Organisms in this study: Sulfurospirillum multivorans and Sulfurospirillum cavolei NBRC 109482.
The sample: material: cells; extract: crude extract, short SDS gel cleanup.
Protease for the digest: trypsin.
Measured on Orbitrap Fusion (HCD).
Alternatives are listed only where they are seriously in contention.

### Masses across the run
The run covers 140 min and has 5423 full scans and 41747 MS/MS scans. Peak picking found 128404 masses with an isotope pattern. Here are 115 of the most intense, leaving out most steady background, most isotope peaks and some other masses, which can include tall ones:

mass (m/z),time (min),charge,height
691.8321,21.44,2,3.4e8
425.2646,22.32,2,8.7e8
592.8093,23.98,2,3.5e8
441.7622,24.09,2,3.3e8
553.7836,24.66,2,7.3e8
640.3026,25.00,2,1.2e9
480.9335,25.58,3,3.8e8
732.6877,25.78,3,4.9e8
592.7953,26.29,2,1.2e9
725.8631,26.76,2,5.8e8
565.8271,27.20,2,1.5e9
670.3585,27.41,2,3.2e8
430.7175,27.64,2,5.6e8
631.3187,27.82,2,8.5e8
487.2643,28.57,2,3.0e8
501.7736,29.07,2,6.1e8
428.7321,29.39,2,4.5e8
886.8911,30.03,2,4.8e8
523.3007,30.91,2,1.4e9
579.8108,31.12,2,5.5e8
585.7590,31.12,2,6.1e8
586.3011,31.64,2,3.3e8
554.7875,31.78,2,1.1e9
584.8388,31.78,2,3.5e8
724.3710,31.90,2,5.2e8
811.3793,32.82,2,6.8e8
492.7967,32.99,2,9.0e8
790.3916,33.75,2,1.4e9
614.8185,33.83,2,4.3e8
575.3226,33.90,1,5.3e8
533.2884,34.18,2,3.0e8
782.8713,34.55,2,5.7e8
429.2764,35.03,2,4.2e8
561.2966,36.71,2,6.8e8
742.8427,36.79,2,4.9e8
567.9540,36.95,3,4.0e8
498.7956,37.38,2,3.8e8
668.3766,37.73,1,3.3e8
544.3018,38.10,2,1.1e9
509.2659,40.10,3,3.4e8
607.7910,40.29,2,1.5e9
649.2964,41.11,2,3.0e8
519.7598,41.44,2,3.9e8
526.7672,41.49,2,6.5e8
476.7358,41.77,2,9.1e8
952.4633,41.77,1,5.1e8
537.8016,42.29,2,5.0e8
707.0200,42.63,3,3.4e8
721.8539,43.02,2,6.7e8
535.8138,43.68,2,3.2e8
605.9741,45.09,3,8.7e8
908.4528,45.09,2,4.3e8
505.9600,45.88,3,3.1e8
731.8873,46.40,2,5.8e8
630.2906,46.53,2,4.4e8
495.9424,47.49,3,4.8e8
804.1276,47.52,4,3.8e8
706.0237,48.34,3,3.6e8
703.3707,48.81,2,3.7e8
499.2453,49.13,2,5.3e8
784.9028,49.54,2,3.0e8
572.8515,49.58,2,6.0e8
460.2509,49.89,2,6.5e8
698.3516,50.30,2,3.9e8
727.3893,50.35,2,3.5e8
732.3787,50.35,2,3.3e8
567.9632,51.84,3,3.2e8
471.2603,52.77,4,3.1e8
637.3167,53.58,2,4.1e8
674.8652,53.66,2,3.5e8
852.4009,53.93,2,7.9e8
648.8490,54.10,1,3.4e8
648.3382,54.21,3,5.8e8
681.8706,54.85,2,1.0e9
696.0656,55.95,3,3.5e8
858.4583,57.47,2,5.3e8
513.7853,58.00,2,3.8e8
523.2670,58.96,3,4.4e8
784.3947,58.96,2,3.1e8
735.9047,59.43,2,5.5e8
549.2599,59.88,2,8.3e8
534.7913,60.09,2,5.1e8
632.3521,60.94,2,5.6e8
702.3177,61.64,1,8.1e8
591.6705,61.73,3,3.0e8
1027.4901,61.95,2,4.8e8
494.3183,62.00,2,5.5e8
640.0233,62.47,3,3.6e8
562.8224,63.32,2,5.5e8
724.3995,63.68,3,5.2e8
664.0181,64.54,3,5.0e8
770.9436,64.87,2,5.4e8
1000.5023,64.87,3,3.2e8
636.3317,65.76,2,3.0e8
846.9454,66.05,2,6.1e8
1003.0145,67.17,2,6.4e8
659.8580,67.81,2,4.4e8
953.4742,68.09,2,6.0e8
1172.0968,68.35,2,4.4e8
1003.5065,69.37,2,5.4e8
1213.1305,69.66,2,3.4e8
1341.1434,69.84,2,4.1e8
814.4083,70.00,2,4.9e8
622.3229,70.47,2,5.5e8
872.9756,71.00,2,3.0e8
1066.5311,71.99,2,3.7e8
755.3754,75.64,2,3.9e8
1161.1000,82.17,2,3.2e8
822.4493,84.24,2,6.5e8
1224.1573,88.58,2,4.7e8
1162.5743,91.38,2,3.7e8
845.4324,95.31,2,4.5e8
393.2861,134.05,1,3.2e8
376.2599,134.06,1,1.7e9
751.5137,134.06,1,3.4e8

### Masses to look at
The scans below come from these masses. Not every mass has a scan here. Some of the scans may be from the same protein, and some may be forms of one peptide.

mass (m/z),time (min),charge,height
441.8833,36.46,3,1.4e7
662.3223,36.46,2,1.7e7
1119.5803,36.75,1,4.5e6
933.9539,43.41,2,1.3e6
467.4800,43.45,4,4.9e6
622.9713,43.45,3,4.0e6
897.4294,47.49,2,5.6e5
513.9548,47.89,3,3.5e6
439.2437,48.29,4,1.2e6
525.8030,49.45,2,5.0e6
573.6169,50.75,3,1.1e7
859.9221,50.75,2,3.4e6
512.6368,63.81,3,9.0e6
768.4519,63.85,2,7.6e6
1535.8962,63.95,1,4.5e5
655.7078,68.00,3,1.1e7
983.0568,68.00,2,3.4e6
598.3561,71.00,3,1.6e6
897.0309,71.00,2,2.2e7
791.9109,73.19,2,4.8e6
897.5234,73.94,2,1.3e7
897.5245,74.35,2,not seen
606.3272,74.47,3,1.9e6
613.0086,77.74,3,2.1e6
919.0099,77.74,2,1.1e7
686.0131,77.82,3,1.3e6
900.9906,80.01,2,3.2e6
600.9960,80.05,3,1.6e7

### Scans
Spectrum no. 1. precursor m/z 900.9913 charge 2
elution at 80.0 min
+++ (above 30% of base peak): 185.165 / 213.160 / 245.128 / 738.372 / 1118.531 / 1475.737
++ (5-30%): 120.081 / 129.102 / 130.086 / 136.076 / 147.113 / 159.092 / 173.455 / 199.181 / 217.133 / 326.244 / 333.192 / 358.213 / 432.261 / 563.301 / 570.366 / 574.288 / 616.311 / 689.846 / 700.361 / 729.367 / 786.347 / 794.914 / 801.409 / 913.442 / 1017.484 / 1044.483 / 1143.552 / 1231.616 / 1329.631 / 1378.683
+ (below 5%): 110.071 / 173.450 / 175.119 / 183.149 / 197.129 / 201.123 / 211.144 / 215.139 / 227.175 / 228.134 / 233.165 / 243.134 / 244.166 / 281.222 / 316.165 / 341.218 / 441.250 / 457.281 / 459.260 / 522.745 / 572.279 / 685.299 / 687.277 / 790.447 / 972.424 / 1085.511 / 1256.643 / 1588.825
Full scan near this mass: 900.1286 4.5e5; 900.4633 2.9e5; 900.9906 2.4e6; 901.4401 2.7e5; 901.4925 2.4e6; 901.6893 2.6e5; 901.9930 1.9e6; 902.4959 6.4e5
Rank 1: VLLPFLTDTTHMVWK
Match confidence: 99%
Source protein: Adenylosuccinate synthetase (purA, A0AA86AP15)
Fragment ions:
110.07,imm H
120.08,imm F
129.10,y1-H2O
130.09,y1-NH3
147.11,y1
159.09,imm W
183.15,LP-CO internal
185.17,a2
197.13,LT-H2O internal
199.18,LL-CO internal
211.14,LP internal
213.16,b2
215.14,LT internal
217.13,PF-CO internal
227.18,LL internal
245.13,PF internal
316.17,y2-NH3
326.24,b3
333.19,y2
358.21,LPF internal
432.26,y3
459.26,PFLT internal
563.30,y4
570.37,b5
574.29,PFLTD internal
616.31,y10++
689.85,y11++
700.36,y5
729.37,y12-H2O++
738.37,y12++
794.91,y13++
801.41,y6
1017.48,y8
1118.53,y9
1231.62,y10
1378.68,y11
1475.74,y12
1588.83,y13

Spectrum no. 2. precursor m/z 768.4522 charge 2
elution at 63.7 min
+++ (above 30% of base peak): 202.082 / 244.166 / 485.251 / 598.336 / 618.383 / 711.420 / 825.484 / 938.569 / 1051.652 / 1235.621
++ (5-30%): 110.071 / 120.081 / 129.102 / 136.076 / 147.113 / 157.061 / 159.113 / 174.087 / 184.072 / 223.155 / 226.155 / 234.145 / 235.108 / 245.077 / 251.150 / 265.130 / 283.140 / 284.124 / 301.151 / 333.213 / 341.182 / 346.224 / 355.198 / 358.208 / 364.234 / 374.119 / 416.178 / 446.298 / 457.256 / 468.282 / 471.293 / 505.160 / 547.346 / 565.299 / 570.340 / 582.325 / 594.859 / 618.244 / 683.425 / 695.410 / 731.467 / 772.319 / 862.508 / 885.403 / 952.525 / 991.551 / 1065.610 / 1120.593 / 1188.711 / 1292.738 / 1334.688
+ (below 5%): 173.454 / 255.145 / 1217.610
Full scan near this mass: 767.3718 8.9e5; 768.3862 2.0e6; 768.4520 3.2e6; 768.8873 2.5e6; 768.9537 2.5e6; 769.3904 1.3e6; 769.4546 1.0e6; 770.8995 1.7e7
Rank 1: YALHLIPSGILNPK
Match confidence: 99%
Source protein: Adenylosuccinate synthetase (purA, A0AA86AP15)
Fragment ions:
110.07,imm H
129.10,y1-H2O
136.08,imm Y
147.11,y1
223.16,LH-CO internal
226.16,y2-H2O
235.11,b2
244.17,y2
251.15,LH internal
341.18,y3-NH3
355.20,IPSG internal
358.21,y3
364.23,LHL internal
457.26,a4
468.28,PSGIL internal
471.29,y4
485.25,b4
570.34,a5
582.33,PSGILN internal
594.86,y11++
598.34,b5
683.43,a6
711.42,b6
825.48,y8
938.57,y9
952.53,b9
1051.65,y10
1065.61,b10
1188.71,y11
1292.74,b12
Likely also present: NSVDEEMIATIVSK (2+, m/z 768.39): b2 202.08, y2 234.15, b3 301.15, y3 333.21, b4 416.18, y4 446.30, y5 547.35, y6 618.38, y7 731.47, y8 862.51, y9 991.55, y10 1120.59, y11 1235.62, y12 1334.69

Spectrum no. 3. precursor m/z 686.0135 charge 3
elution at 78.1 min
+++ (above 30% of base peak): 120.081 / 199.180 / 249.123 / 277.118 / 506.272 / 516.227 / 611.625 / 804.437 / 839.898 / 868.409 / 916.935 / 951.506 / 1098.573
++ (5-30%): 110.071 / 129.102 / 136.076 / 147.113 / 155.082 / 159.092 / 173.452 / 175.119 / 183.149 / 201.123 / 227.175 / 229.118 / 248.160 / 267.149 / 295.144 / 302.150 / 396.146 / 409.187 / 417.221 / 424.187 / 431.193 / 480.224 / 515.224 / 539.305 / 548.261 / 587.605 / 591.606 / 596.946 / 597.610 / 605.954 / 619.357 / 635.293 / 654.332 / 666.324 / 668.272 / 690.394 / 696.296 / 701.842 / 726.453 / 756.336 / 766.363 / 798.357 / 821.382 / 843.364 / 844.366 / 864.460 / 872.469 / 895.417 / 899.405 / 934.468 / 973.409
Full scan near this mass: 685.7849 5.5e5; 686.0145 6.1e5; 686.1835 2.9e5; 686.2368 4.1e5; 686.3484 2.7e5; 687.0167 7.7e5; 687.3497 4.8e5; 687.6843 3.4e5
Rank 1: DTEKLTLALVEFYDENR
Match confidence: 90%
Source protein: Adenylosuccinate synthetase (purA, A0AA86AP15)
Fragment ions:
120.08,imm F
136.08,imm Y
175.12,y1
515.22,y4-H2O
696.30,y5
843.36,y6
872.47,b8

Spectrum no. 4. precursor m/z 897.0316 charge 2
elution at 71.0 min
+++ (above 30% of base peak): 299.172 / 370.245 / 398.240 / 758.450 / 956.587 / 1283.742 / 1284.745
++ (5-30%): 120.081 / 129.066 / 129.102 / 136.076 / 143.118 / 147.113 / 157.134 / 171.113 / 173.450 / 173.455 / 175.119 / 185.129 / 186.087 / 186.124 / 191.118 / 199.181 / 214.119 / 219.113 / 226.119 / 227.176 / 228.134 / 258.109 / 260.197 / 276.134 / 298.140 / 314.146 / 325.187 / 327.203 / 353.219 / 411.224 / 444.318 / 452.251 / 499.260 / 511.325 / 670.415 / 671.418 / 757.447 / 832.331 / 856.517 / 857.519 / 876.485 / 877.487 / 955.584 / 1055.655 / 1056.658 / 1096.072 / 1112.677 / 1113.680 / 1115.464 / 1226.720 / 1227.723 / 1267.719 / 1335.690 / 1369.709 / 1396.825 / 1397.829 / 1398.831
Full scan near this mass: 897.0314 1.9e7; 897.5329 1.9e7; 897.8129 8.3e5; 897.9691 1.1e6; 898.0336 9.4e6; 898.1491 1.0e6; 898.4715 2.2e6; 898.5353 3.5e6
Rank 1: ALNVIGNGVVVSPEALIK
Match confidence: 99%
Source protein: Adenylosuccinate synthetase (purA, A0AA86AP15)
Fragment ions:
129.10,y1-H2O
147.11,y1
157.13,a2
185.13,b2
260.20,y2
298.14,PEA internal
299.17,b3
327.20,LNV internal
370.25,a4
398.24,b4
411.22,PEAL internal
444.32,y4
511.33,b5
670.42,y6
757.45,y7
856.52,y8
955.58,y9

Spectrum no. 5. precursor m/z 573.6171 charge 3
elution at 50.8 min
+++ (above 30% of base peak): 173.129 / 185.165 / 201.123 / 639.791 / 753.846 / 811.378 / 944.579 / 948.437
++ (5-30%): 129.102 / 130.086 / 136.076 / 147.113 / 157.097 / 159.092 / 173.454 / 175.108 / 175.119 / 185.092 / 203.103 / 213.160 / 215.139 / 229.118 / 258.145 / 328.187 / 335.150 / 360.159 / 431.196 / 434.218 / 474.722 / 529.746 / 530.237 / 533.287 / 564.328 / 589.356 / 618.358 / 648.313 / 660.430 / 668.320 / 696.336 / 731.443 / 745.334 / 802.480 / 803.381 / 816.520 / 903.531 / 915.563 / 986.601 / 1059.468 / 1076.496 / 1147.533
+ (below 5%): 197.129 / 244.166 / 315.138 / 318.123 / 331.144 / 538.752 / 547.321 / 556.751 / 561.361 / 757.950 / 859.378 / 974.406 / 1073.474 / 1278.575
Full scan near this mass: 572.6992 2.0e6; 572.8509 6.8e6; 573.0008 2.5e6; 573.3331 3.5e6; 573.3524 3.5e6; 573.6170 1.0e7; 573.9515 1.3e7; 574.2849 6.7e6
Rank 1: IVDLMAQHYDVVC[+57.0215]R
Match confidence: 99%
Source protein: Adenylosuccinate synthetase (purA, A0AA86AP15)
Fragment ions:
136.08,imm Y
175.12,y1
185.17,a2
213.16,b2
229.12,DL internal
318.12,y2-NH3
328.19,b3
331.14,MAQ internal
335.15,y2
360.16,DLM internal
431.20,DLMA internal
434.22,y3
474.72,y7++
529.75,y8-H2O++
530.24,y8-NH3++
533.29,y4
538.75,y8++
639.79,y10++
648.31,y5
696.34,y11++
745.33,y12-NH3++
753.85,y12++
803.38,y13++
811.38,y6
948.44,y7
1059.47,y8-NH3
1076.50,y8
1147.53,y9
1278.58,y10
Likely also present: TVGAGVVSTIIK (2+, m/z 572.85): y1 147.11, b2 201.12, b3 258.15, y5 561.36, y6 660.43, y8 816.52, y10 944.58

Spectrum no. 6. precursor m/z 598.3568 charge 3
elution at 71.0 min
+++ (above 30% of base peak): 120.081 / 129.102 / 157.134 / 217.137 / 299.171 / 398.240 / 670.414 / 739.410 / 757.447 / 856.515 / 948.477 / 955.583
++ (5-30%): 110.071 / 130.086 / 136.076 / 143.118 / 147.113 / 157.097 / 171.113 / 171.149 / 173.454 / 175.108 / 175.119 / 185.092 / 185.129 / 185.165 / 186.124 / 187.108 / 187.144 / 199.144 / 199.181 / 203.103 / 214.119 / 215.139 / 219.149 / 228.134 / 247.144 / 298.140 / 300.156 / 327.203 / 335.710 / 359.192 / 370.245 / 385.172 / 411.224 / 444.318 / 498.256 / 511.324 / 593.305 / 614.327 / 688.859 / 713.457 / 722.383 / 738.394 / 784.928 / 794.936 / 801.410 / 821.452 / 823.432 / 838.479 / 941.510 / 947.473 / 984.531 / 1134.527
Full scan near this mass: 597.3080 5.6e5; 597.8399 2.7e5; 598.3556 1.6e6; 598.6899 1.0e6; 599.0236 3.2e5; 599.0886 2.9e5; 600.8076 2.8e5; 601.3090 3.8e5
Same neutral mass as scan 4, in a different charge state and at about the same time. The peaks in common include scan 4's b4, b5, y1, y4, y6, y7, y8 and y9.
Rank 1: ALNVIGNGVVVSPEALIK
Match confidence: 99%
Source protein: Adenylosuccinate synthetase (purA, A0AA86AP15)
Fragment ions:
129.10,y1-H2O
130.09,y1-NH3
143.12,IG-CO internal
147.11,y1
157.10,GV internal
157.13,a2
171.11,IG internal
171.15,VV-CO internal
185.09,SP internal
185.13,b2
186.12,NV-CO internal
187.11,VS internal
187.14,y3++
199.14,VV internal
214.12,NV internal
228.13,LN internal
298.14,PEA internal
299.17,b3
327.20,LNV internal
335.71,y6++
370.25,a4
385.17,SPEA internal
398.24,b4
411.22,PEAL internal
444.32,y4
511.32,b5
670.41,y6
722.38,b8-NH3
739.41,b8
757.45,y7
821.45,b9-NH3
838.48,b9
856.52,y8
955.58,y9

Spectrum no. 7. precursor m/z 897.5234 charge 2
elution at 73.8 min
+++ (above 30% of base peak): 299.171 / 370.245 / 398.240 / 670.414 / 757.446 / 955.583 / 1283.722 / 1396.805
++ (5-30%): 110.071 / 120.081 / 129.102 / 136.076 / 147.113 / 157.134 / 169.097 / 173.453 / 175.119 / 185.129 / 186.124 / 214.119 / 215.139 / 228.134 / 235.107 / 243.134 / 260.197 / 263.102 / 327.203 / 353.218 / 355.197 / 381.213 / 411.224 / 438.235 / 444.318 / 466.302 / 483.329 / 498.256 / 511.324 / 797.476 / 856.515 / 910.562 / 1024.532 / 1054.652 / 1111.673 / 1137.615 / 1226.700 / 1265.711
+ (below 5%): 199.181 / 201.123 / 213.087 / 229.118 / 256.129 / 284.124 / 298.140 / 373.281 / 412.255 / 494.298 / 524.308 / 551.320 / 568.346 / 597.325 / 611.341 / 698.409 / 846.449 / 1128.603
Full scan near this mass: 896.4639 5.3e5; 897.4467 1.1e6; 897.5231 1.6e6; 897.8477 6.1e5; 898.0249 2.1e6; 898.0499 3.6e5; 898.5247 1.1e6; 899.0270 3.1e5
Compared with scan 4, the neutral mass is about 0.98 Da heavier. The peaks in common include scan 4's b5, y1, y2, y4, y6, y7, y8 and y9.
Rank 1: ALNVIGN[+0.9840]GVVVSPEALIK
Match confidence: 99%
Source protein: Adenylosuccinate synthetase (purA, A0AA86AP15)
Fragment ions:
129.10,y1-H2O
147.11,y1
157.13,a2
185.13,b2
186.12,NV-CO internal
214.12,NV internal
228.13,LN internal
260.20,y2
298.14,PEA internal
299.17,b3
327.20,LNV internal
370.25,a4
373.28,y3
381.21,b4-NH3
398.24,b4
411.22,PEAL internal
444.32,y4
483.33,a5
494.30,b5-NH3
511.32,b5
524.31,PEALI internal
551.32,b6-NH3
568.35,b6
670.41,y6
757.45,y7
856.52,y8
955.58,y9
1054.65,y10
1111.67,y11
1226.70,y12
1265.71,y13-H2O
1283.72,y13
1396.81,y14

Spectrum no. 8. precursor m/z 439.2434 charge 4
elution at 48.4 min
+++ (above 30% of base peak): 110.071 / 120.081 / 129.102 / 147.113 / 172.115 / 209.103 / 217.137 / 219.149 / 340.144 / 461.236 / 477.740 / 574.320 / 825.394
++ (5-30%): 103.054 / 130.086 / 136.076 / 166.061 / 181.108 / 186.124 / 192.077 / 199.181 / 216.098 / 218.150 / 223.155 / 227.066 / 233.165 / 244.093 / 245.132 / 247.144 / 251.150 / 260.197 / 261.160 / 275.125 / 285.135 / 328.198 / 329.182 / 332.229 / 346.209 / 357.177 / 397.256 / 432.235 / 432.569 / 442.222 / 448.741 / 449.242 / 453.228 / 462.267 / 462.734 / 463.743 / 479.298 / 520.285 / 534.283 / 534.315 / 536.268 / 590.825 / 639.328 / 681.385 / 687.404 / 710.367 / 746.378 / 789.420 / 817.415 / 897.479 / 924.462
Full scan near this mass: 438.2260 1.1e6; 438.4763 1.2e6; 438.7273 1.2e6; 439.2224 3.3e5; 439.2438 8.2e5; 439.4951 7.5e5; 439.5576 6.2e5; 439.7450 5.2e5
Rank 1: AHMILNHHILIDQAK
Match confidence: 99%
Source protein: Adenylosuccinate synthetase (purA, A0AA86AP15)
Fragment ions:
110.07,imm H
129.10,y1-H2O
130.09,y1-NH3
147.11,y1
181.11,a2
209.10,b2
218.15,y2
328.20,y3-H2O
329.18,y3-NH3
340.14,b3
346.21,y3
357.18,IDQ internal
453.23,b4
461.24,y4
477.74,b8++
534.28,b9++
574.32,y5
590.83,b10++
687.40,y6
789.42,a7
817.42,b7

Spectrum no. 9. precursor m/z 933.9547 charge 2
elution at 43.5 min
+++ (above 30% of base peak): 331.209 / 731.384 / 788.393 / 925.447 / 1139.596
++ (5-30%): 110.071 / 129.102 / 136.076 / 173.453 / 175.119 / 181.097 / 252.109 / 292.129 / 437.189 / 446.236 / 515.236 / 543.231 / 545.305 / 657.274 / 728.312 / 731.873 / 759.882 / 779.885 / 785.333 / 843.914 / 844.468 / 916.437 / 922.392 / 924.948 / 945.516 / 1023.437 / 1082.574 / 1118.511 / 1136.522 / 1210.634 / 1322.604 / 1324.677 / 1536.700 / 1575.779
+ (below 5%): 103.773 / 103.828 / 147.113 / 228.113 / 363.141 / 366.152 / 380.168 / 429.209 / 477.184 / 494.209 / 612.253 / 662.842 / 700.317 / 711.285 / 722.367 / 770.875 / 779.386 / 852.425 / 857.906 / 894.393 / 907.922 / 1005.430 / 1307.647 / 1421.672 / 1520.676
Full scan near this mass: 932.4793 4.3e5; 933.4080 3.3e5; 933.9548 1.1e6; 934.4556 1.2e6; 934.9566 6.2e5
Rank 1: YQGGHNAGHTIWVDGVR
Match confidence: 99%
Source protein: Adenylosuccinate synthetase (purA, A0AA86AP15)
Fragment ions:
110.07,imm H
136.08,imm Y
175.12,y1
252.11,HN internal
292.13,b2
331.21,y3
366.15,GGHN internal
380.17,QGGH internal
429.21,y4-NH3
446.24,y4
515.24,a5
543.23,b5
545.31,y5
657.27,b6
662.84,y12++
700.32,a7
711.29,b7-NH3
722.37,y13-H2O++
728.31,b7
731.38,y6
759.88,y14++
779.39,y15-H2O++
779.89,y15-NH3++
785.33,b8
788.39,y15++
843.91,y16-NH3++
844.47,y7
852.43,y16++
894.39,a9
922.39,b9
924.95,prec-H2O++
925.45,prec-NH3++
945.52,y8
1005.43,b10-H2O
1023.44,b10
1082.57,y9
1118.51,b11-H2O
1136.52,b11
1139.60,y10
1210.63,y11
1307.65,y12-NH3
1322.60,b12
1324.68,y12
1421.67,b13
1536.70,b14
1575.78,y15

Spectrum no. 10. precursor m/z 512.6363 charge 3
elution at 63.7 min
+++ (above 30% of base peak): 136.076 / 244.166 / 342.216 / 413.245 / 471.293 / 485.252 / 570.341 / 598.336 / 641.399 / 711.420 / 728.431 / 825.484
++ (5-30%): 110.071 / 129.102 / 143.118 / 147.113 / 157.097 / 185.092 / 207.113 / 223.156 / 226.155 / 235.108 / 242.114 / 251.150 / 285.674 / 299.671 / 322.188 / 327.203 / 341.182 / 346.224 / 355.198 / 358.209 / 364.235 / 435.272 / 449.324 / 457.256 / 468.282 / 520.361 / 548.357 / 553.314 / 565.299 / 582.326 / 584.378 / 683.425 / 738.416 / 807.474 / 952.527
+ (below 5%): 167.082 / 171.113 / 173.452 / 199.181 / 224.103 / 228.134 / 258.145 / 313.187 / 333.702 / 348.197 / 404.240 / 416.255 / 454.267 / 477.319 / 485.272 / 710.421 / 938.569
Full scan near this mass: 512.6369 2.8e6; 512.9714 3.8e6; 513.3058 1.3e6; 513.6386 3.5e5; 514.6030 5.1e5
The same neutral mass as scan 2, at another charge and at about the same time. The peaks in common include scan 2's b6, b9, y1, y2, y3, y4, y8 and y9.
Rank 1: YALHLIPSGILNPK
Match confidence: 99%
Source protein: Adenylosuccinate synthetase (purA, A0AA86AP15)
Fragment ions:
110.07,imm H
129.10,y1-H2O
136.08,imm Y
143.12,GI-CO internal
147.11,y1
157.10,PS-CO internal
167.08,PS-H2O internal
171.11,GI internal
185.09,PS internal
207.11,a2
223.16,LH-CO internal
224.10,PSG-H2O internal
226.16,y2-H2O
228.13,LN internal
235.11,b2
242.11,PSG internal
244.17,y2
251.15,LH internal
258.15,SGI internal
299.67,b5++
322.19,ALH internal
341.18,y3-NH3
355.20,IPSG internal
358.21,y3
364.24,LHL internal
404.24,y8-H2O++
413.25,y8++
435.27,ALHL internal
454.27,y4-NH3
457.26,a4
468.28,PSGIL internal
471.29,y4
477.32,LHLI internal
485.25,b4
570.34,a5
582.33,PSGILN internal
584.38,y5
598.34,b5
641.40,y6
683.43,a6
710.42,y7-H2O
711.42,b6
728.43,y7
807.47,y8-H2O
825.48,y8
938.57,y9
952.53,b9

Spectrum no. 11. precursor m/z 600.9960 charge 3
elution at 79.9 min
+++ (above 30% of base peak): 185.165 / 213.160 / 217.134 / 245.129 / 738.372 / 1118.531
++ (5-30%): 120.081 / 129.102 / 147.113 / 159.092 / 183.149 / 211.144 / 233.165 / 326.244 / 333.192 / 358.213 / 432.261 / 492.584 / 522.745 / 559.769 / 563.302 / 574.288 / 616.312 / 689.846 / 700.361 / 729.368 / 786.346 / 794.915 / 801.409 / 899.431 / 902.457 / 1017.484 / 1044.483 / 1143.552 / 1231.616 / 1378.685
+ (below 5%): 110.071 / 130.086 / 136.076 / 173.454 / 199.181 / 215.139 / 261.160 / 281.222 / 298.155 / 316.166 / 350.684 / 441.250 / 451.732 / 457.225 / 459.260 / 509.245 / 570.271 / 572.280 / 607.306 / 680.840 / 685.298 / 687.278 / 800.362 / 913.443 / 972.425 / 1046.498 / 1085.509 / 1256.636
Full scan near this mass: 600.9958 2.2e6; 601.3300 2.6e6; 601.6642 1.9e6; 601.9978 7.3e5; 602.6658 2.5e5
The same neutral mass as scan 1, in a different charge state and at about the same time. Shared peaks include scan 1's y8, y9, y10, y10++, y11, y11++, y12++ and y13++.
Rank 1: VLLPFLTDTTHMVWK
Match confidence: 99%
Source protein: Adenylosuccinate synthetase (purA, A0AA86AP15)
Fragment ions:
110.07,imm H
120.08,imm F
129.10,y1-H2O
130.09,y1-NH3
147.11,y1
159.09,imm W
183.15,LP-CO internal
185.17,a2
211.14,LP internal
213.16,b2
215.14,LT internal
217.13,PF-CO internal
233.17,FL-CO internal
245.13,PF internal
261.16,FL internal
316.17,y2-NH3
326.24,b3
333.19,y2
350.68,y5++
358.21,LPF internal
432.26,y3
451.73,y7++
459.26,PFLT internal
492.58,y12+++
509.25,y8++
559.77,y9++
563.30,y4
574.29,PFLTD internal
607.31,y10-H2O++
616.31,y10++
680.84,y11-H2O++
689.85,y11++
700.36,y5
729.37,y12-H2O++
738.37,y12++
794.92,y13++
801.41,y6
902.46,y7
1017.48,y8
1118.53,y9
1231.62,y10
1378.69,y11

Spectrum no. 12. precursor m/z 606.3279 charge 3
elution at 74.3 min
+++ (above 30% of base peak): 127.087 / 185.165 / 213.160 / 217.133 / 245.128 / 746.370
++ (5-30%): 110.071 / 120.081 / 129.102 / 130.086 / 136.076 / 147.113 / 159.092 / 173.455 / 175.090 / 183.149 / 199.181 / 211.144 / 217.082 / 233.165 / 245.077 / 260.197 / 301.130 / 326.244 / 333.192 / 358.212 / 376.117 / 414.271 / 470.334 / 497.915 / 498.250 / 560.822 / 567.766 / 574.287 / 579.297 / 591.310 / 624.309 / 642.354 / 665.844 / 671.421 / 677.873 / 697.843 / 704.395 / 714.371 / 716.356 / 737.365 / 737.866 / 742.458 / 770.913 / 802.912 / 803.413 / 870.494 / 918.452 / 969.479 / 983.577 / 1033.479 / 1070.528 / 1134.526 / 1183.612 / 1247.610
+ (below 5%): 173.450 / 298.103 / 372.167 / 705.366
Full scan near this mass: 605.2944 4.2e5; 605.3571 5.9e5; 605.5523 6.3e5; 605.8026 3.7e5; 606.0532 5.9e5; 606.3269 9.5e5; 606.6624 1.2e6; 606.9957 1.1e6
Compared with scan 1, this peptide measures about 15.99 Da heavier. The peaks in common include scan 1's b2, b3, y1 and y2. Moved by the same mass: that scan's y4 to 579.30, y5 to 716.36, y8 to 1033.48, y9 to 1134.53, y10 to 1247.61.
Rank 1: VLLPFLTDTTHM[+15.9949]VWK
Match confidence: 99%
Source protein: Adenylosuccinate synthetase (purA, A0AA86AP15)
Fragment ions:
110.07,imm H
120.08,imm F
129.10,y1-H2O
130.09,y1-NH3
147.11,y1
159.09,imm W
183.15,LP-CO internal
185.17,a2
211.14,LP internal
213.16,b2
217.08,TD internal
217.13,PF-CO internal
245.13,PF internal
326.24,b3
333.19,y2
358.21,LPF internal
497.92,y12+++
498.25,y12+++ isotope
567.77,y9++
574.29,PFLTD internal
579.30,y4
624.31,y10++
665.84,y11-CH4SO++
697.84,y11++
714.37,y12-CH4SO++
716.36,y5
737.37,y12-H2O++
737.87,y12-H2O++ isotope
746.37,y12++
770.91,y13-CH4SO++
802.91,y13++
803.41,y13++ isotope
918.45,y7
969.48,y8-CH4SO
1033.48,y8
1070.53,y9-CH4SO
1134.53,y9
1183.61,y10-CH4SO
1247.61,y10

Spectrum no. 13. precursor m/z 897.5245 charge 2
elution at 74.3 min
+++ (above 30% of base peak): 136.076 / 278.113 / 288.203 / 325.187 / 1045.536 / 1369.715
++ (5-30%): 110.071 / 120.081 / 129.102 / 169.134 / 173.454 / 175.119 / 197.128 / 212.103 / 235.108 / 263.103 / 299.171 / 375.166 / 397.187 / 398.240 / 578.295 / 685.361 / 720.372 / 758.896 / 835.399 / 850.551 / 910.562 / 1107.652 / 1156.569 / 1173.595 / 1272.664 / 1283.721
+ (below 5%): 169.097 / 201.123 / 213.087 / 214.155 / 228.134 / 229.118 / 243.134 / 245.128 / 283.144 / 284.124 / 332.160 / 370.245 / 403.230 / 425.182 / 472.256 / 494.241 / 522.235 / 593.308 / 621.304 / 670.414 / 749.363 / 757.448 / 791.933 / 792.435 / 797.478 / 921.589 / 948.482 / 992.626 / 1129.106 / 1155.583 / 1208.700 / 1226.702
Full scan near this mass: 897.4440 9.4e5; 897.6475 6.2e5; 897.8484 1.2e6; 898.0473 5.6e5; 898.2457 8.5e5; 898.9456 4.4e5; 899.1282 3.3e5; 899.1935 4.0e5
Rank 1: ALNVIGN[+0.9840]GVVVSPEALIK
Match confidence: 30%
Source protein: Adenylosuccinate synthetase (purA, A0AA86AP15), if the peptide is right
Fragment ions:
129.10,y1-H2O
299.17,b3
370.25,a4
398.24,b4
670.41,y6
757.45,y7
1208.70,y12-H2O
1226.70,y12
1283.72,y13

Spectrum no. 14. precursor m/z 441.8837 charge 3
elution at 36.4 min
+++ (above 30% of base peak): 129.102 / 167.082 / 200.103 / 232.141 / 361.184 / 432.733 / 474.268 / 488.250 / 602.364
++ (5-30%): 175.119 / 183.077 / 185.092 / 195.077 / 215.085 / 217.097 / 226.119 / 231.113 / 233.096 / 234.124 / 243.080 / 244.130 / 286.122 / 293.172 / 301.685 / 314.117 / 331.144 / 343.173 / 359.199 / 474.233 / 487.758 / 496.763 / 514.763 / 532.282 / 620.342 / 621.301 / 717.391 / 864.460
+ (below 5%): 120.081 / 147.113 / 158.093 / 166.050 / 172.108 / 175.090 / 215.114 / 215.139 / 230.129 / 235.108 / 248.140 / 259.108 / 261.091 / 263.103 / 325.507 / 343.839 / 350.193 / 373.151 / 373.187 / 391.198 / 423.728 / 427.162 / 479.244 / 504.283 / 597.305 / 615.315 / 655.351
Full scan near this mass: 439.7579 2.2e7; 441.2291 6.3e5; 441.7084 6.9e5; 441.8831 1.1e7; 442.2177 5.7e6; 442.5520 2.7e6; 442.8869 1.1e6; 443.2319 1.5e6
Rank 1: EMAQFDKLEGR
Match confidence: 99%
Source protein: Adenylosuccinate synthetase (purA, A0AA86AP15)
Fragment ions:
120.08,imm F
158.09,y1-NH3
172.11,AQ-CO internal
175.12,y1
200.10,AQ internal
215.11,y2-NH3
232.14,y2
233.10,a2
235.11,FD-CO internal
243.08,b2-H2O
244.13,DK internal
261.09,b2
263.10,FD internal
293.17,y5-NH3++
301.69,y5++
314.12,b3-H2O
331.14,MAQ internal
343.17,y3-H2O
350.19,y6-H2O++
359.20,y6++
361.18,y3
391.20,FDK internal
423.73,y7-H2O++
432.73,y7++
474.27,y4
487.76,y8-H2O++
488.25,y8-NH3++
496.76,y8++
504.28,FDKL internal
532.28,y9++
602.36,y5
717.39,y6
864.46,y7

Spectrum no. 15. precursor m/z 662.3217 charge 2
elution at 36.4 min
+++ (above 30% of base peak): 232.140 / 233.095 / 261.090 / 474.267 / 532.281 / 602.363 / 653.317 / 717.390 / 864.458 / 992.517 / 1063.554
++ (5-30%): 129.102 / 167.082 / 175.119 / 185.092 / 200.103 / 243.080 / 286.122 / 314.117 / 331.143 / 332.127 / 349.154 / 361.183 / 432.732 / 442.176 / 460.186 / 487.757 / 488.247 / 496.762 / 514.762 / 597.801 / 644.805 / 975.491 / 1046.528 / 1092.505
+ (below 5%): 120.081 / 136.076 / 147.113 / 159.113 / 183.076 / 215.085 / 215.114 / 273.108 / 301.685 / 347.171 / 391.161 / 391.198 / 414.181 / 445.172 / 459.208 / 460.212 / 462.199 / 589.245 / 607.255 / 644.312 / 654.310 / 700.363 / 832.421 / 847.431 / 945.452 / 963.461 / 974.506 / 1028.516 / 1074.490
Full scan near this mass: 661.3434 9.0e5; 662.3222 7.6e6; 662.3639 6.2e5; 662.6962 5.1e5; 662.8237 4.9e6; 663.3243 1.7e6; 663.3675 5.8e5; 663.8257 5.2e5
The same neutral mass as scan 14, at another charge and at about the same time. The peaks in common include scan 14's y4, y5, y5++, y6, y7, y7++, y8++ and y9++.
Rank 1: EMAQFDKLEGR
Match confidence: 99%
Source protein: Adenylosuccinate synthetase (purA, A0AA86AP15)
Fragment ions:
120.08,imm F
175.12,y1
200.10,AQ internal
215.11,y2-NH3
232.14,y2
233.10,a2
243.08,b2-H2O
261.09,b2
301.69,y5++
314.12,b3-H2O
331.14,MAQ internal
332.13,b3
347.17,AQF internal
361.18,y3
391.16,QFD internal
391.20,FDK internal
432.73,y7++
442.18,b4-H2O
460.19,b4
462.20,AQFD internal
474.27,y4
487.76,y8-H2O++
488.25,y8-NH3++
496.76,y8++
532.28,y9++
589.25,b5-H2O
597.80,y10++
602.36,y5
607.26,b5
653.32,prec-H2O++
700.36,y6-NH3
717.39,y6
847.43,y7-NH3
864.46,y7
945.45,b8-H2O
963.46,b8
974.51,y8-H2O
975.49,y8-NH3
992.52,y8
1046.53,y9-NH3
1063.55,y9
1074.49,b9-H2O
1092.51,b9

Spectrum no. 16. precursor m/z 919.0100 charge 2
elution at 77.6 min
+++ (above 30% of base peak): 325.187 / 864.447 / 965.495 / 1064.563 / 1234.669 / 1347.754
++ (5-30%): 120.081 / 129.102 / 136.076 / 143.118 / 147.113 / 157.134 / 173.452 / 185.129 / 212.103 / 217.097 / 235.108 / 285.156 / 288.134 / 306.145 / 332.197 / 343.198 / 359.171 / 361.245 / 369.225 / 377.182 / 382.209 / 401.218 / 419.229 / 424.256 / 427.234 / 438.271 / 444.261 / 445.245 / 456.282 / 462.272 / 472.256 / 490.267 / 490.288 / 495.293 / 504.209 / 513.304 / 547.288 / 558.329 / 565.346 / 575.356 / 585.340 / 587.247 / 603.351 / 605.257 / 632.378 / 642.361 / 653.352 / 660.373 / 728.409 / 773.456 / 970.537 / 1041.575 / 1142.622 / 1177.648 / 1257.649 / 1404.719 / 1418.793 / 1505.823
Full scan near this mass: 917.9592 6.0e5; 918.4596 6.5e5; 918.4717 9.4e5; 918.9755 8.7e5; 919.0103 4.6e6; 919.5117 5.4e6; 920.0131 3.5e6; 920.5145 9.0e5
Rank 1: ALFSALGIVTPNYETLK
Match confidence: 99%
Source protein: Adenylosuccinate synthetase (purA, A0AA86AP15)
Fragment ions:
120.08,imm F
129.10,y1-H2O
136.08,imm Y
147.11,y1
157.13,a2
185.13,b2
212.10,PN internal
217.10,FS-H2O internal
235.11,FS internal
288.13,FSA-H2O internal
306.15,FSA internal
332.20,b3
361.25,y3
401.22,b4-H2O
419.23,b4
462.27,a5
472.26,b5-H2O
490.27,b5
490.29,y4
504.21,PNYE internal
575.36,a6
585.34,b6-H2O
603.35,b6
605.26,PNYET internal
632.38,a7
642.36,b7-H2O
653.35,y5
660.37,b7
773.46,b8
864.45,y7
965.50,y8
1064.56,y9
1177.65,y10
1234.67,y11
1418.79,y13
1505.82,y14

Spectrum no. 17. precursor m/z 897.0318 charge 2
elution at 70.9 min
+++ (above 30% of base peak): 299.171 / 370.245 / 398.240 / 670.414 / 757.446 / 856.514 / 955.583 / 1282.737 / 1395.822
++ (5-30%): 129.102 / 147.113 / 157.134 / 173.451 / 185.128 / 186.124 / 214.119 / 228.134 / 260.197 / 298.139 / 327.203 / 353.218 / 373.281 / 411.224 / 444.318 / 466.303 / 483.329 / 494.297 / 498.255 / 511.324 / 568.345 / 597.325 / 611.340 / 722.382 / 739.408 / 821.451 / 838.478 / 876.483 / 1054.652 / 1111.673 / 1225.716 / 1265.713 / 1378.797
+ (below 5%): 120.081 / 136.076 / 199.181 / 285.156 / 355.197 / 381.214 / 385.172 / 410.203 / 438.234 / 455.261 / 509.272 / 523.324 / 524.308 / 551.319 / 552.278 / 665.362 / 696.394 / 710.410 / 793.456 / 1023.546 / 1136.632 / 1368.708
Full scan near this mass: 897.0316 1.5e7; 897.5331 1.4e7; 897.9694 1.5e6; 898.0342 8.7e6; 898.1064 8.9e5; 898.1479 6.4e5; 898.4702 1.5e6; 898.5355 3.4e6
Same precursor as scan 4 and at about the same time. Shared peaks include that scan's b5, y1, y2, y4, y6, y7, y8 and y9.
Rank 1: ALNVIGNGVVVSPEALIK
Match confidence: 99%
Source protein: Adenylosuccinate synthetase (purA, A0AA86AP15)
Fragment ions:
129.10,y1-H2O
147.11,y1
157.13,a2
185.13,b2
186.12,NV-CO internal
214.12,NV internal
228.13,LN internal
260.20,y2
285.16,IGN internal
298.14,PEA internal
299.17,b3
327.20,LNV internal
370.25,a4
373.28,y3
381.21,b4-NH3
385.17,SPEA internal
398.24,b4
411.22,PEAL internal
444.32,y4
483.33,a5
494.30,b5-NH3
511.32,b5
524.31,PEALI internal
551.32,b6-NH3
568.35,b6
665.36,b7-NH3
670.41,y6
722.38,b8-NH3
739.41,b8
757.45,y7
821.45,b9-NH3
838.48,b9
856.51,y8
955.58,y9
1054.65,y10
1111.67,y11
1225.72,y12
1265.71,y13-NH3
1282.74,y13
1378.80,y14-NH3
1395.82,y14

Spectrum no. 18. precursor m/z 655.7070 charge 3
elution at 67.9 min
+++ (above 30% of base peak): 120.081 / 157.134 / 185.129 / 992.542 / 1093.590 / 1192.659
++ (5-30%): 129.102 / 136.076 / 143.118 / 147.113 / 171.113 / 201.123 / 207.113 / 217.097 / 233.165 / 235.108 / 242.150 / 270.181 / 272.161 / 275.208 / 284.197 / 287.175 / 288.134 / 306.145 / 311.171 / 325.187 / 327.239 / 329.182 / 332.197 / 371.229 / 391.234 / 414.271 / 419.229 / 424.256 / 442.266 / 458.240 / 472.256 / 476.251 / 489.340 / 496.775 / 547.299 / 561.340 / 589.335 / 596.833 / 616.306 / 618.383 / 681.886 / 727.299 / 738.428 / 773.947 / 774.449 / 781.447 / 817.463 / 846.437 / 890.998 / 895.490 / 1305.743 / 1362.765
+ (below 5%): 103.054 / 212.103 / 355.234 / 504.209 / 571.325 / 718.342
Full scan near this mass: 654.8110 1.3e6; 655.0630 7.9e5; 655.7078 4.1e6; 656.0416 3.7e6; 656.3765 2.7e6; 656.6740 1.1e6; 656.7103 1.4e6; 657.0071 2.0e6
Compared with scan 16, this peptide measures about 128.09 Da heavier. Recurring here: scan 16's b2, b3, b4 and y1. Moved by the same mass: scan 16's y3 to 489.34 (y4 here), y4 to 618.38 (y5 here), y5 to 781.45 (y6 here), y7 to 992.54 (y8 here), y8 to 1093.59 (y9 here).
Rank 1: ALFSALGIVTPNYETLKK
Match confidence: 99%
Source protein: Adenylosuccinate synthetase (purA, A0AA86AP15)
Fragment ions:
120.08,imm F
129.10,y1-H2O
136.08,imm Y
143.12,LG-CO internal
147.11,y1
157.13,a2
171.11,LG internal
185.13,b2
201.12,VT internal
207.11,FS-CO internal
212.10,PN internal
217.10,FS-H2O internal
235.11,FS internal
242.15,ALG internal
270.18,GIV internal
272.16,SAL internal
275.21,y2
284.20,LGI internal
288.13,FSA-H2O internal
306.15,FSA internal
329.18,SALG internal
332.20,b3
355.23,ALGI internal
371.23,GIVT internal
391.23,a4
419.23,b4
472.26,b5-H2O
489.34,y4
496.78,y8++
504.21,PNYE internal
547.30,y9++
596.83,y10++
618.38,y5
681.89,y12++
718.34,PNYETL internal
738.43,y13++
773.95,y14++
774.45,y14++ isotope
781.45,y6
817.46,y15++
891.00,y16++
895.49,y7
992.54,y8
1093.59,y9
1192.66,y10
1305.74,y11
1362.77,y12

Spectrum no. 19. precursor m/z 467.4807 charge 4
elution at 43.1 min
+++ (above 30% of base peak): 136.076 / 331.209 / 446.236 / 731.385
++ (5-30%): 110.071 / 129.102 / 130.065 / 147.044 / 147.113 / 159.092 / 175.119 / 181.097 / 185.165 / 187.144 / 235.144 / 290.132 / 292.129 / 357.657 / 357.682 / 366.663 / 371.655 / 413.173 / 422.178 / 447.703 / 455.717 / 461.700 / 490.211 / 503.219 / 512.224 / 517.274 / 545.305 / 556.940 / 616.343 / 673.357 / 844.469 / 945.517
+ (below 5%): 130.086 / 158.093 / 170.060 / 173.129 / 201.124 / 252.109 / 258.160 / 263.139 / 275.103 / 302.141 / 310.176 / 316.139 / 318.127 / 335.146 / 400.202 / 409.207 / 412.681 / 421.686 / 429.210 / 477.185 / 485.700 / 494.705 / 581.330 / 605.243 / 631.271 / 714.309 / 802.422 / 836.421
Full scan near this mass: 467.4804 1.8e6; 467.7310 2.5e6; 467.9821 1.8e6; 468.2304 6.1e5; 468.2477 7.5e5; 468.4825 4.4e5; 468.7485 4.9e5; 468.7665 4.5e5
The same neutral mass as scan 9, in a different charge state and at about the same time. Recurring here: scan 9's b2, y1, y3, y4, y5, y6, y7 and y8.
Rank 1: YQGGHNAGHTIWVDGVR
Match confidence: 99%
Source protein: Adenylosuccinate synthetase (purA, A0AA86AP15)
Fragment ions:
110.07,imm H
136.08,imm Y
158.09,y1-NH3
159.09,imm W
175.12,y1
252.11,HN internal
275.10,b2-NH3
292.13,b2
331.21,y3
357.68,y6-NH3++
429.21,y4-NH3
446.24,y4
461.70,b9++
503.22,b10-H2O++
512.22,b10++
545.31,y5
731.39,y6
844.47,y7
945.52,y8

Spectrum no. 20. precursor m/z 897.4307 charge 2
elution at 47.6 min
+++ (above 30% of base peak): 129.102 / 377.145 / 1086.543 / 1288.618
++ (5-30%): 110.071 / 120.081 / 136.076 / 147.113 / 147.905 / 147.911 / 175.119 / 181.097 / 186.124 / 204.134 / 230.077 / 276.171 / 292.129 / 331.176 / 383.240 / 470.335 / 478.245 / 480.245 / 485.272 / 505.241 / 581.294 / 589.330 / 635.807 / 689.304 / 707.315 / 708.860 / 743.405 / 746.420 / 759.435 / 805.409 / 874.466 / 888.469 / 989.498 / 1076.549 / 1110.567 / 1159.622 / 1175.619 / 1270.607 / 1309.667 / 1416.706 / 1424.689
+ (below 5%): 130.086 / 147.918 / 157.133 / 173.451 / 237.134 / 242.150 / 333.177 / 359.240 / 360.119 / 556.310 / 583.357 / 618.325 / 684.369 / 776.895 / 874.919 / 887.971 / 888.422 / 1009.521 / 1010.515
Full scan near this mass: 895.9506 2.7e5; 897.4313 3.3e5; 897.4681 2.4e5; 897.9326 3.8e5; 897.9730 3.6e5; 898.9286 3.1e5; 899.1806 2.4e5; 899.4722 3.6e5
Rank 1: MKADM[+15.9949]IVGIQWGDEGK
Match confidence: 35%
Close rivals: M[+15.9949]KADMIVGIQWGDEGK [5%]
The peaks do not settle the modification site.
Source protein: Adenylosuccinate synthetase (purA, A0AA86AP15), if the peptide is right
Fragment ions (top candidate):
129.10,y1-H2O
130.09,y1-NH3
147.11,y1
186.12,y2-H2O
204.13,y2
331.18,b3
333.18,y3
689.30,b6-NH3
888.42,prec-H2O++
Likely also present: ALGKDAQTLSEVTFEGK (2+, m/z 897.47): b3 242.15, y4 480.25, b5 485.27, b6 556.31, y5 581.29, b7 684.37, y9 1009.52, y10 1110.57, y12 1309.67, y13 1424.69

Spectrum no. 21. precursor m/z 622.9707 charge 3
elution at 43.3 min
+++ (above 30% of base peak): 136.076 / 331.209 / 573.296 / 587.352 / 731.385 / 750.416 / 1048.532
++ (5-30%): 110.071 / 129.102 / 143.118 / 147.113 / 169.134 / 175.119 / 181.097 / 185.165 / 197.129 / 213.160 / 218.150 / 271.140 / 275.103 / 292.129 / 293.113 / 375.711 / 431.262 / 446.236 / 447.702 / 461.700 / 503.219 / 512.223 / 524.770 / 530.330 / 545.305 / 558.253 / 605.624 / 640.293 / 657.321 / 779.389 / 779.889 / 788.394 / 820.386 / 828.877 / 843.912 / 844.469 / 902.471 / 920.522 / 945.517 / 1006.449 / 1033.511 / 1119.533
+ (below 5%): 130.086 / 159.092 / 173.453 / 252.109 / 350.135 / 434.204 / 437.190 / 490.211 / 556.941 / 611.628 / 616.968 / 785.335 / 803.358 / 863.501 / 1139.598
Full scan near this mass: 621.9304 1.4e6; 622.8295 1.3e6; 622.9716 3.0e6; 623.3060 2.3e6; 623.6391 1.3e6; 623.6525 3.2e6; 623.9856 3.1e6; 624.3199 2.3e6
Same neutral mass as scan 19, at another charge and at about the same time. The peaks in common include that scan's b10++, y1, y3, y4, y5, y6, y7 and y8.
Rank 1: YQGGHNAGHTIWVDGVR
Match confidence: 99%
Source protein: Adenylosuccinate synthetase (purA, A0AA86AP15)
Fragment ions:
110.07,imm H
136.08,imm Y
159.09,imm W
175.12,y1
252.11,GGH internal
275.10,b2-NH3
292.13,b2
331.21,y3
446.24,y4
461.70,b9++
503.22,b10-H2O++
512.22,b10++
545.31,y5
616.97,prec-H2O+++
731.39,y6
779.39,y15-H2O++
779.89,y15-H2O++ isotope
785.34,b8
788.39,y15++
843.91,y16-NH3++
844.47,y7
945.52,y8
1139.60,y10
Likely also present: KEENGVYEGIYGVNVAK (3+, m/z 623.65): y1 147.11, y2 218.15, y4 431.26, y5 530.33, b5 558.25, y6 587.35, b6 657.32, y7 750.42, b7 820.39, y8 863.50, y9 920.52, b9 1006.45, b10 1119.53

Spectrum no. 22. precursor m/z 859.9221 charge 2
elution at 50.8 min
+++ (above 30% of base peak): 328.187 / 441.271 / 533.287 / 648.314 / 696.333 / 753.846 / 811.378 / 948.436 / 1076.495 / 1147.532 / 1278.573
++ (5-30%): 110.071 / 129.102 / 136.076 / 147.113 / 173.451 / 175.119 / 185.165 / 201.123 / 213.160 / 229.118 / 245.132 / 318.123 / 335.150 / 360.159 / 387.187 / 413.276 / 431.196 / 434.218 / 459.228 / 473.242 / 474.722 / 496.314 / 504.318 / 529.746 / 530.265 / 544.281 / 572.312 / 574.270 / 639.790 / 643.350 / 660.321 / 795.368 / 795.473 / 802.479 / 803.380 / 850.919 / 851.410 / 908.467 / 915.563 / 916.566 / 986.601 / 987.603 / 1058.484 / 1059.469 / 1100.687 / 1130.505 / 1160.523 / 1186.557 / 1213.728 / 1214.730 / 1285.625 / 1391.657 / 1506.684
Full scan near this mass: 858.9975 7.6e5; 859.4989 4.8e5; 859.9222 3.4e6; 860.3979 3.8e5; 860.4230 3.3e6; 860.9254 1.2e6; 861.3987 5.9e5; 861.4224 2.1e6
Same neutral mass as scan 5, in a different charge state and at about the same time. Recurring here: scan 5's y7++, y8, y9, y10, y10++, y11++, y12++ and y13++.
Rank 1: IVDLMAQHYDVVC[+57.0215]R
Match confidence: 99%
Source protein: Adenylosuccinate synthetase (purA, A0AA86AP15)
Fragment ions:
110.07,imm H
136.08,imm Y
175.12,y1
185.17,a2
201.12,DL-CO internal
213.16,b2
229.12,DL internal
245.13,LM internal
318.12,y2-NH3
328.19,b3
335.15,y2
360.16,DLM internal
413.28,a4
431.20,DLMA internal
434.22,y3
441.27,b4
459.23,VDLM internal
474.72,y7++
529.75,y8-H2O++
533.29,y4
572.31,b5
574.27,y9++
639.79,y10++
643.35,b6
648.31,y5
696.33,y11++
753.85,y12++
803.38,y13++
811.38,y6
850.92,prec-H2O++
851.41,prec-NH3++
908.47,b8
948.44,y7
1058.48,y8-H2O
1059.47,y8-NH3
1076.50,y8
1130.51,y9-NH3
1147.53,y9
1186.56,b10
1278.57,y10
1285.63,b11
1391.66,y11
1506.68,y12

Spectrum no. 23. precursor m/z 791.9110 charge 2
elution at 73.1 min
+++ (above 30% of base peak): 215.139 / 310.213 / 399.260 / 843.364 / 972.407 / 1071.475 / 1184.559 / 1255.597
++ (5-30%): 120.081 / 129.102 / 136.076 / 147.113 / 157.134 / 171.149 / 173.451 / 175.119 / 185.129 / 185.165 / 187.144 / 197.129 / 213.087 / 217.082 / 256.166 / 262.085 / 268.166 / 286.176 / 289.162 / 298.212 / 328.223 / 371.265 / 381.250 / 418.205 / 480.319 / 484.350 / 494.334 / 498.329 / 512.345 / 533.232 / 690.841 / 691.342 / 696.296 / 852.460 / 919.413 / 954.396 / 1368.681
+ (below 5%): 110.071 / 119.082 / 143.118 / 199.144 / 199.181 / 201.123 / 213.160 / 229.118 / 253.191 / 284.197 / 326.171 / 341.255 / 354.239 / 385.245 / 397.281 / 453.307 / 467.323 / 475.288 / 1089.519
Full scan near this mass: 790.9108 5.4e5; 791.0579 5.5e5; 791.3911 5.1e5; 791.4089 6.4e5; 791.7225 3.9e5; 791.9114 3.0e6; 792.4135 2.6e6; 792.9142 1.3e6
Relative to scan 3, the neutral mass is about 473.21 Da lighter. Recurring here: scan 3's y1, y5 and y6. Moved by the same mass: that scan's b8 to 399.26 (b4 here).
Rank 1: LTLALVEFYDENR
Match confidence: 99%
Source protein: Adenylosuccinate synthetase (purA, A0AA86AP15)
Fragment ions:
120.08,imm F
136.08,imm Y
157.13,LA-CO internal
175.12,y1
185.13,LA internal
185.17,LV-CO internal
187.14,a2
197.13,b2-H2O
201.12,VE-CO internal
213.16,LV internal
215.14,b2
229.12,VE internal
268.17,TLA-H2O internal
284.20,ALV internal
286.18,TLA internal
289.16,y2
298.21,LAL internal
310.21,b3-H2O
328.22,b3
371.27,a4
381.25,b4-H2O
397.28,LALV internal
399.26,b4
418.21,y3
484.35,a5
494.33,b5-H2O
512.35,b5
533.23,y4
696.30,y5
843.36,y6
954.40,y7-H2O
972.41,y7
1071.48,y8
1184.56,y9
1255.60,y10
1368.68,y11

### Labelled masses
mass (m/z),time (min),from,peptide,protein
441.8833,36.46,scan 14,EMAQFDKLEGR,purA
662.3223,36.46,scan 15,EMAQFDKLEGR,purA
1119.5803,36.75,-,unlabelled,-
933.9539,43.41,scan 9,YQGGHNAGHTIWVDGVR,purA
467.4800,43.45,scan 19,YQGGHNAGHTIWVDGVR,purA
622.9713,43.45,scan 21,YQGGHNAGHTIWVDGVR,purA
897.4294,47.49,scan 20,MKADM[+15.9949]IVGIQWGDEGK (only a guess),"purA, if the peptide is right"
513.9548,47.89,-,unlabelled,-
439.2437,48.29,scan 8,AHMILNHHILIDQAK,purA
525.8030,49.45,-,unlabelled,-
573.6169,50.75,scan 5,IVDLMAQHYDVVC[+57.0215]R,purA
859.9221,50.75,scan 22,IVDLMAQHYDVVC[+57.0215]R,purA
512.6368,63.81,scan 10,YALHLIPSGILNPK,purA
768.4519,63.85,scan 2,YALHLIPSGILNPK,purA
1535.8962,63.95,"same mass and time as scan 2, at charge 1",YALHLIPSGILNPK,purA
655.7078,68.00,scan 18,ALFSALGIVTPNYETLKK,purA
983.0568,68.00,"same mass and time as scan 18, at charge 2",ALFSALGIVTPNYETLKK,purA
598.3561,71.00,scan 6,ALNVIGNGVVVSPEALIK,purA
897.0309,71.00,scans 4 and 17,ALNVIGNGVVVSPEALIK,purA
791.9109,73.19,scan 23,LTLALVEFYDENR,purA
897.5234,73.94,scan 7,ALNVIGN[+0.9840]GVVVSPEALIK,purA
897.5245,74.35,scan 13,ALNVIGN[+0.9840]GVVVSPEALIK (only a guess),"purA, if the peptide is right"
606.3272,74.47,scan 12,VLLPFLTDTTHM[+15.9949]VWK,purA
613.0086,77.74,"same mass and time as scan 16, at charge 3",ALFSALGIVTPNYETLK,purA
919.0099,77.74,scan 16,ALFSALGIVTPNYETLK,purA
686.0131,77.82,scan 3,DTEKLTLALVEFYDENR,purA
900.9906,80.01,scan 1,VLLPFLTDTTHMVWK,purA
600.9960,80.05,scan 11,VLLPFLTDTTHMVWK,purA

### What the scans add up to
- Scans 1, 2, 3, 4, 5, 6, 7, 8, 9, 10, 11, 12, 14, 15, 16, 17, 18, 19, 21, 22 and 23: 11 peptides of Adenylosuccinate synthetase (purA, A0AA86AP15). These scans cover residues 19-92, 99-113, 149-183 and 191-205 of its 415 residues. Scans 13 and 20 may belong here too.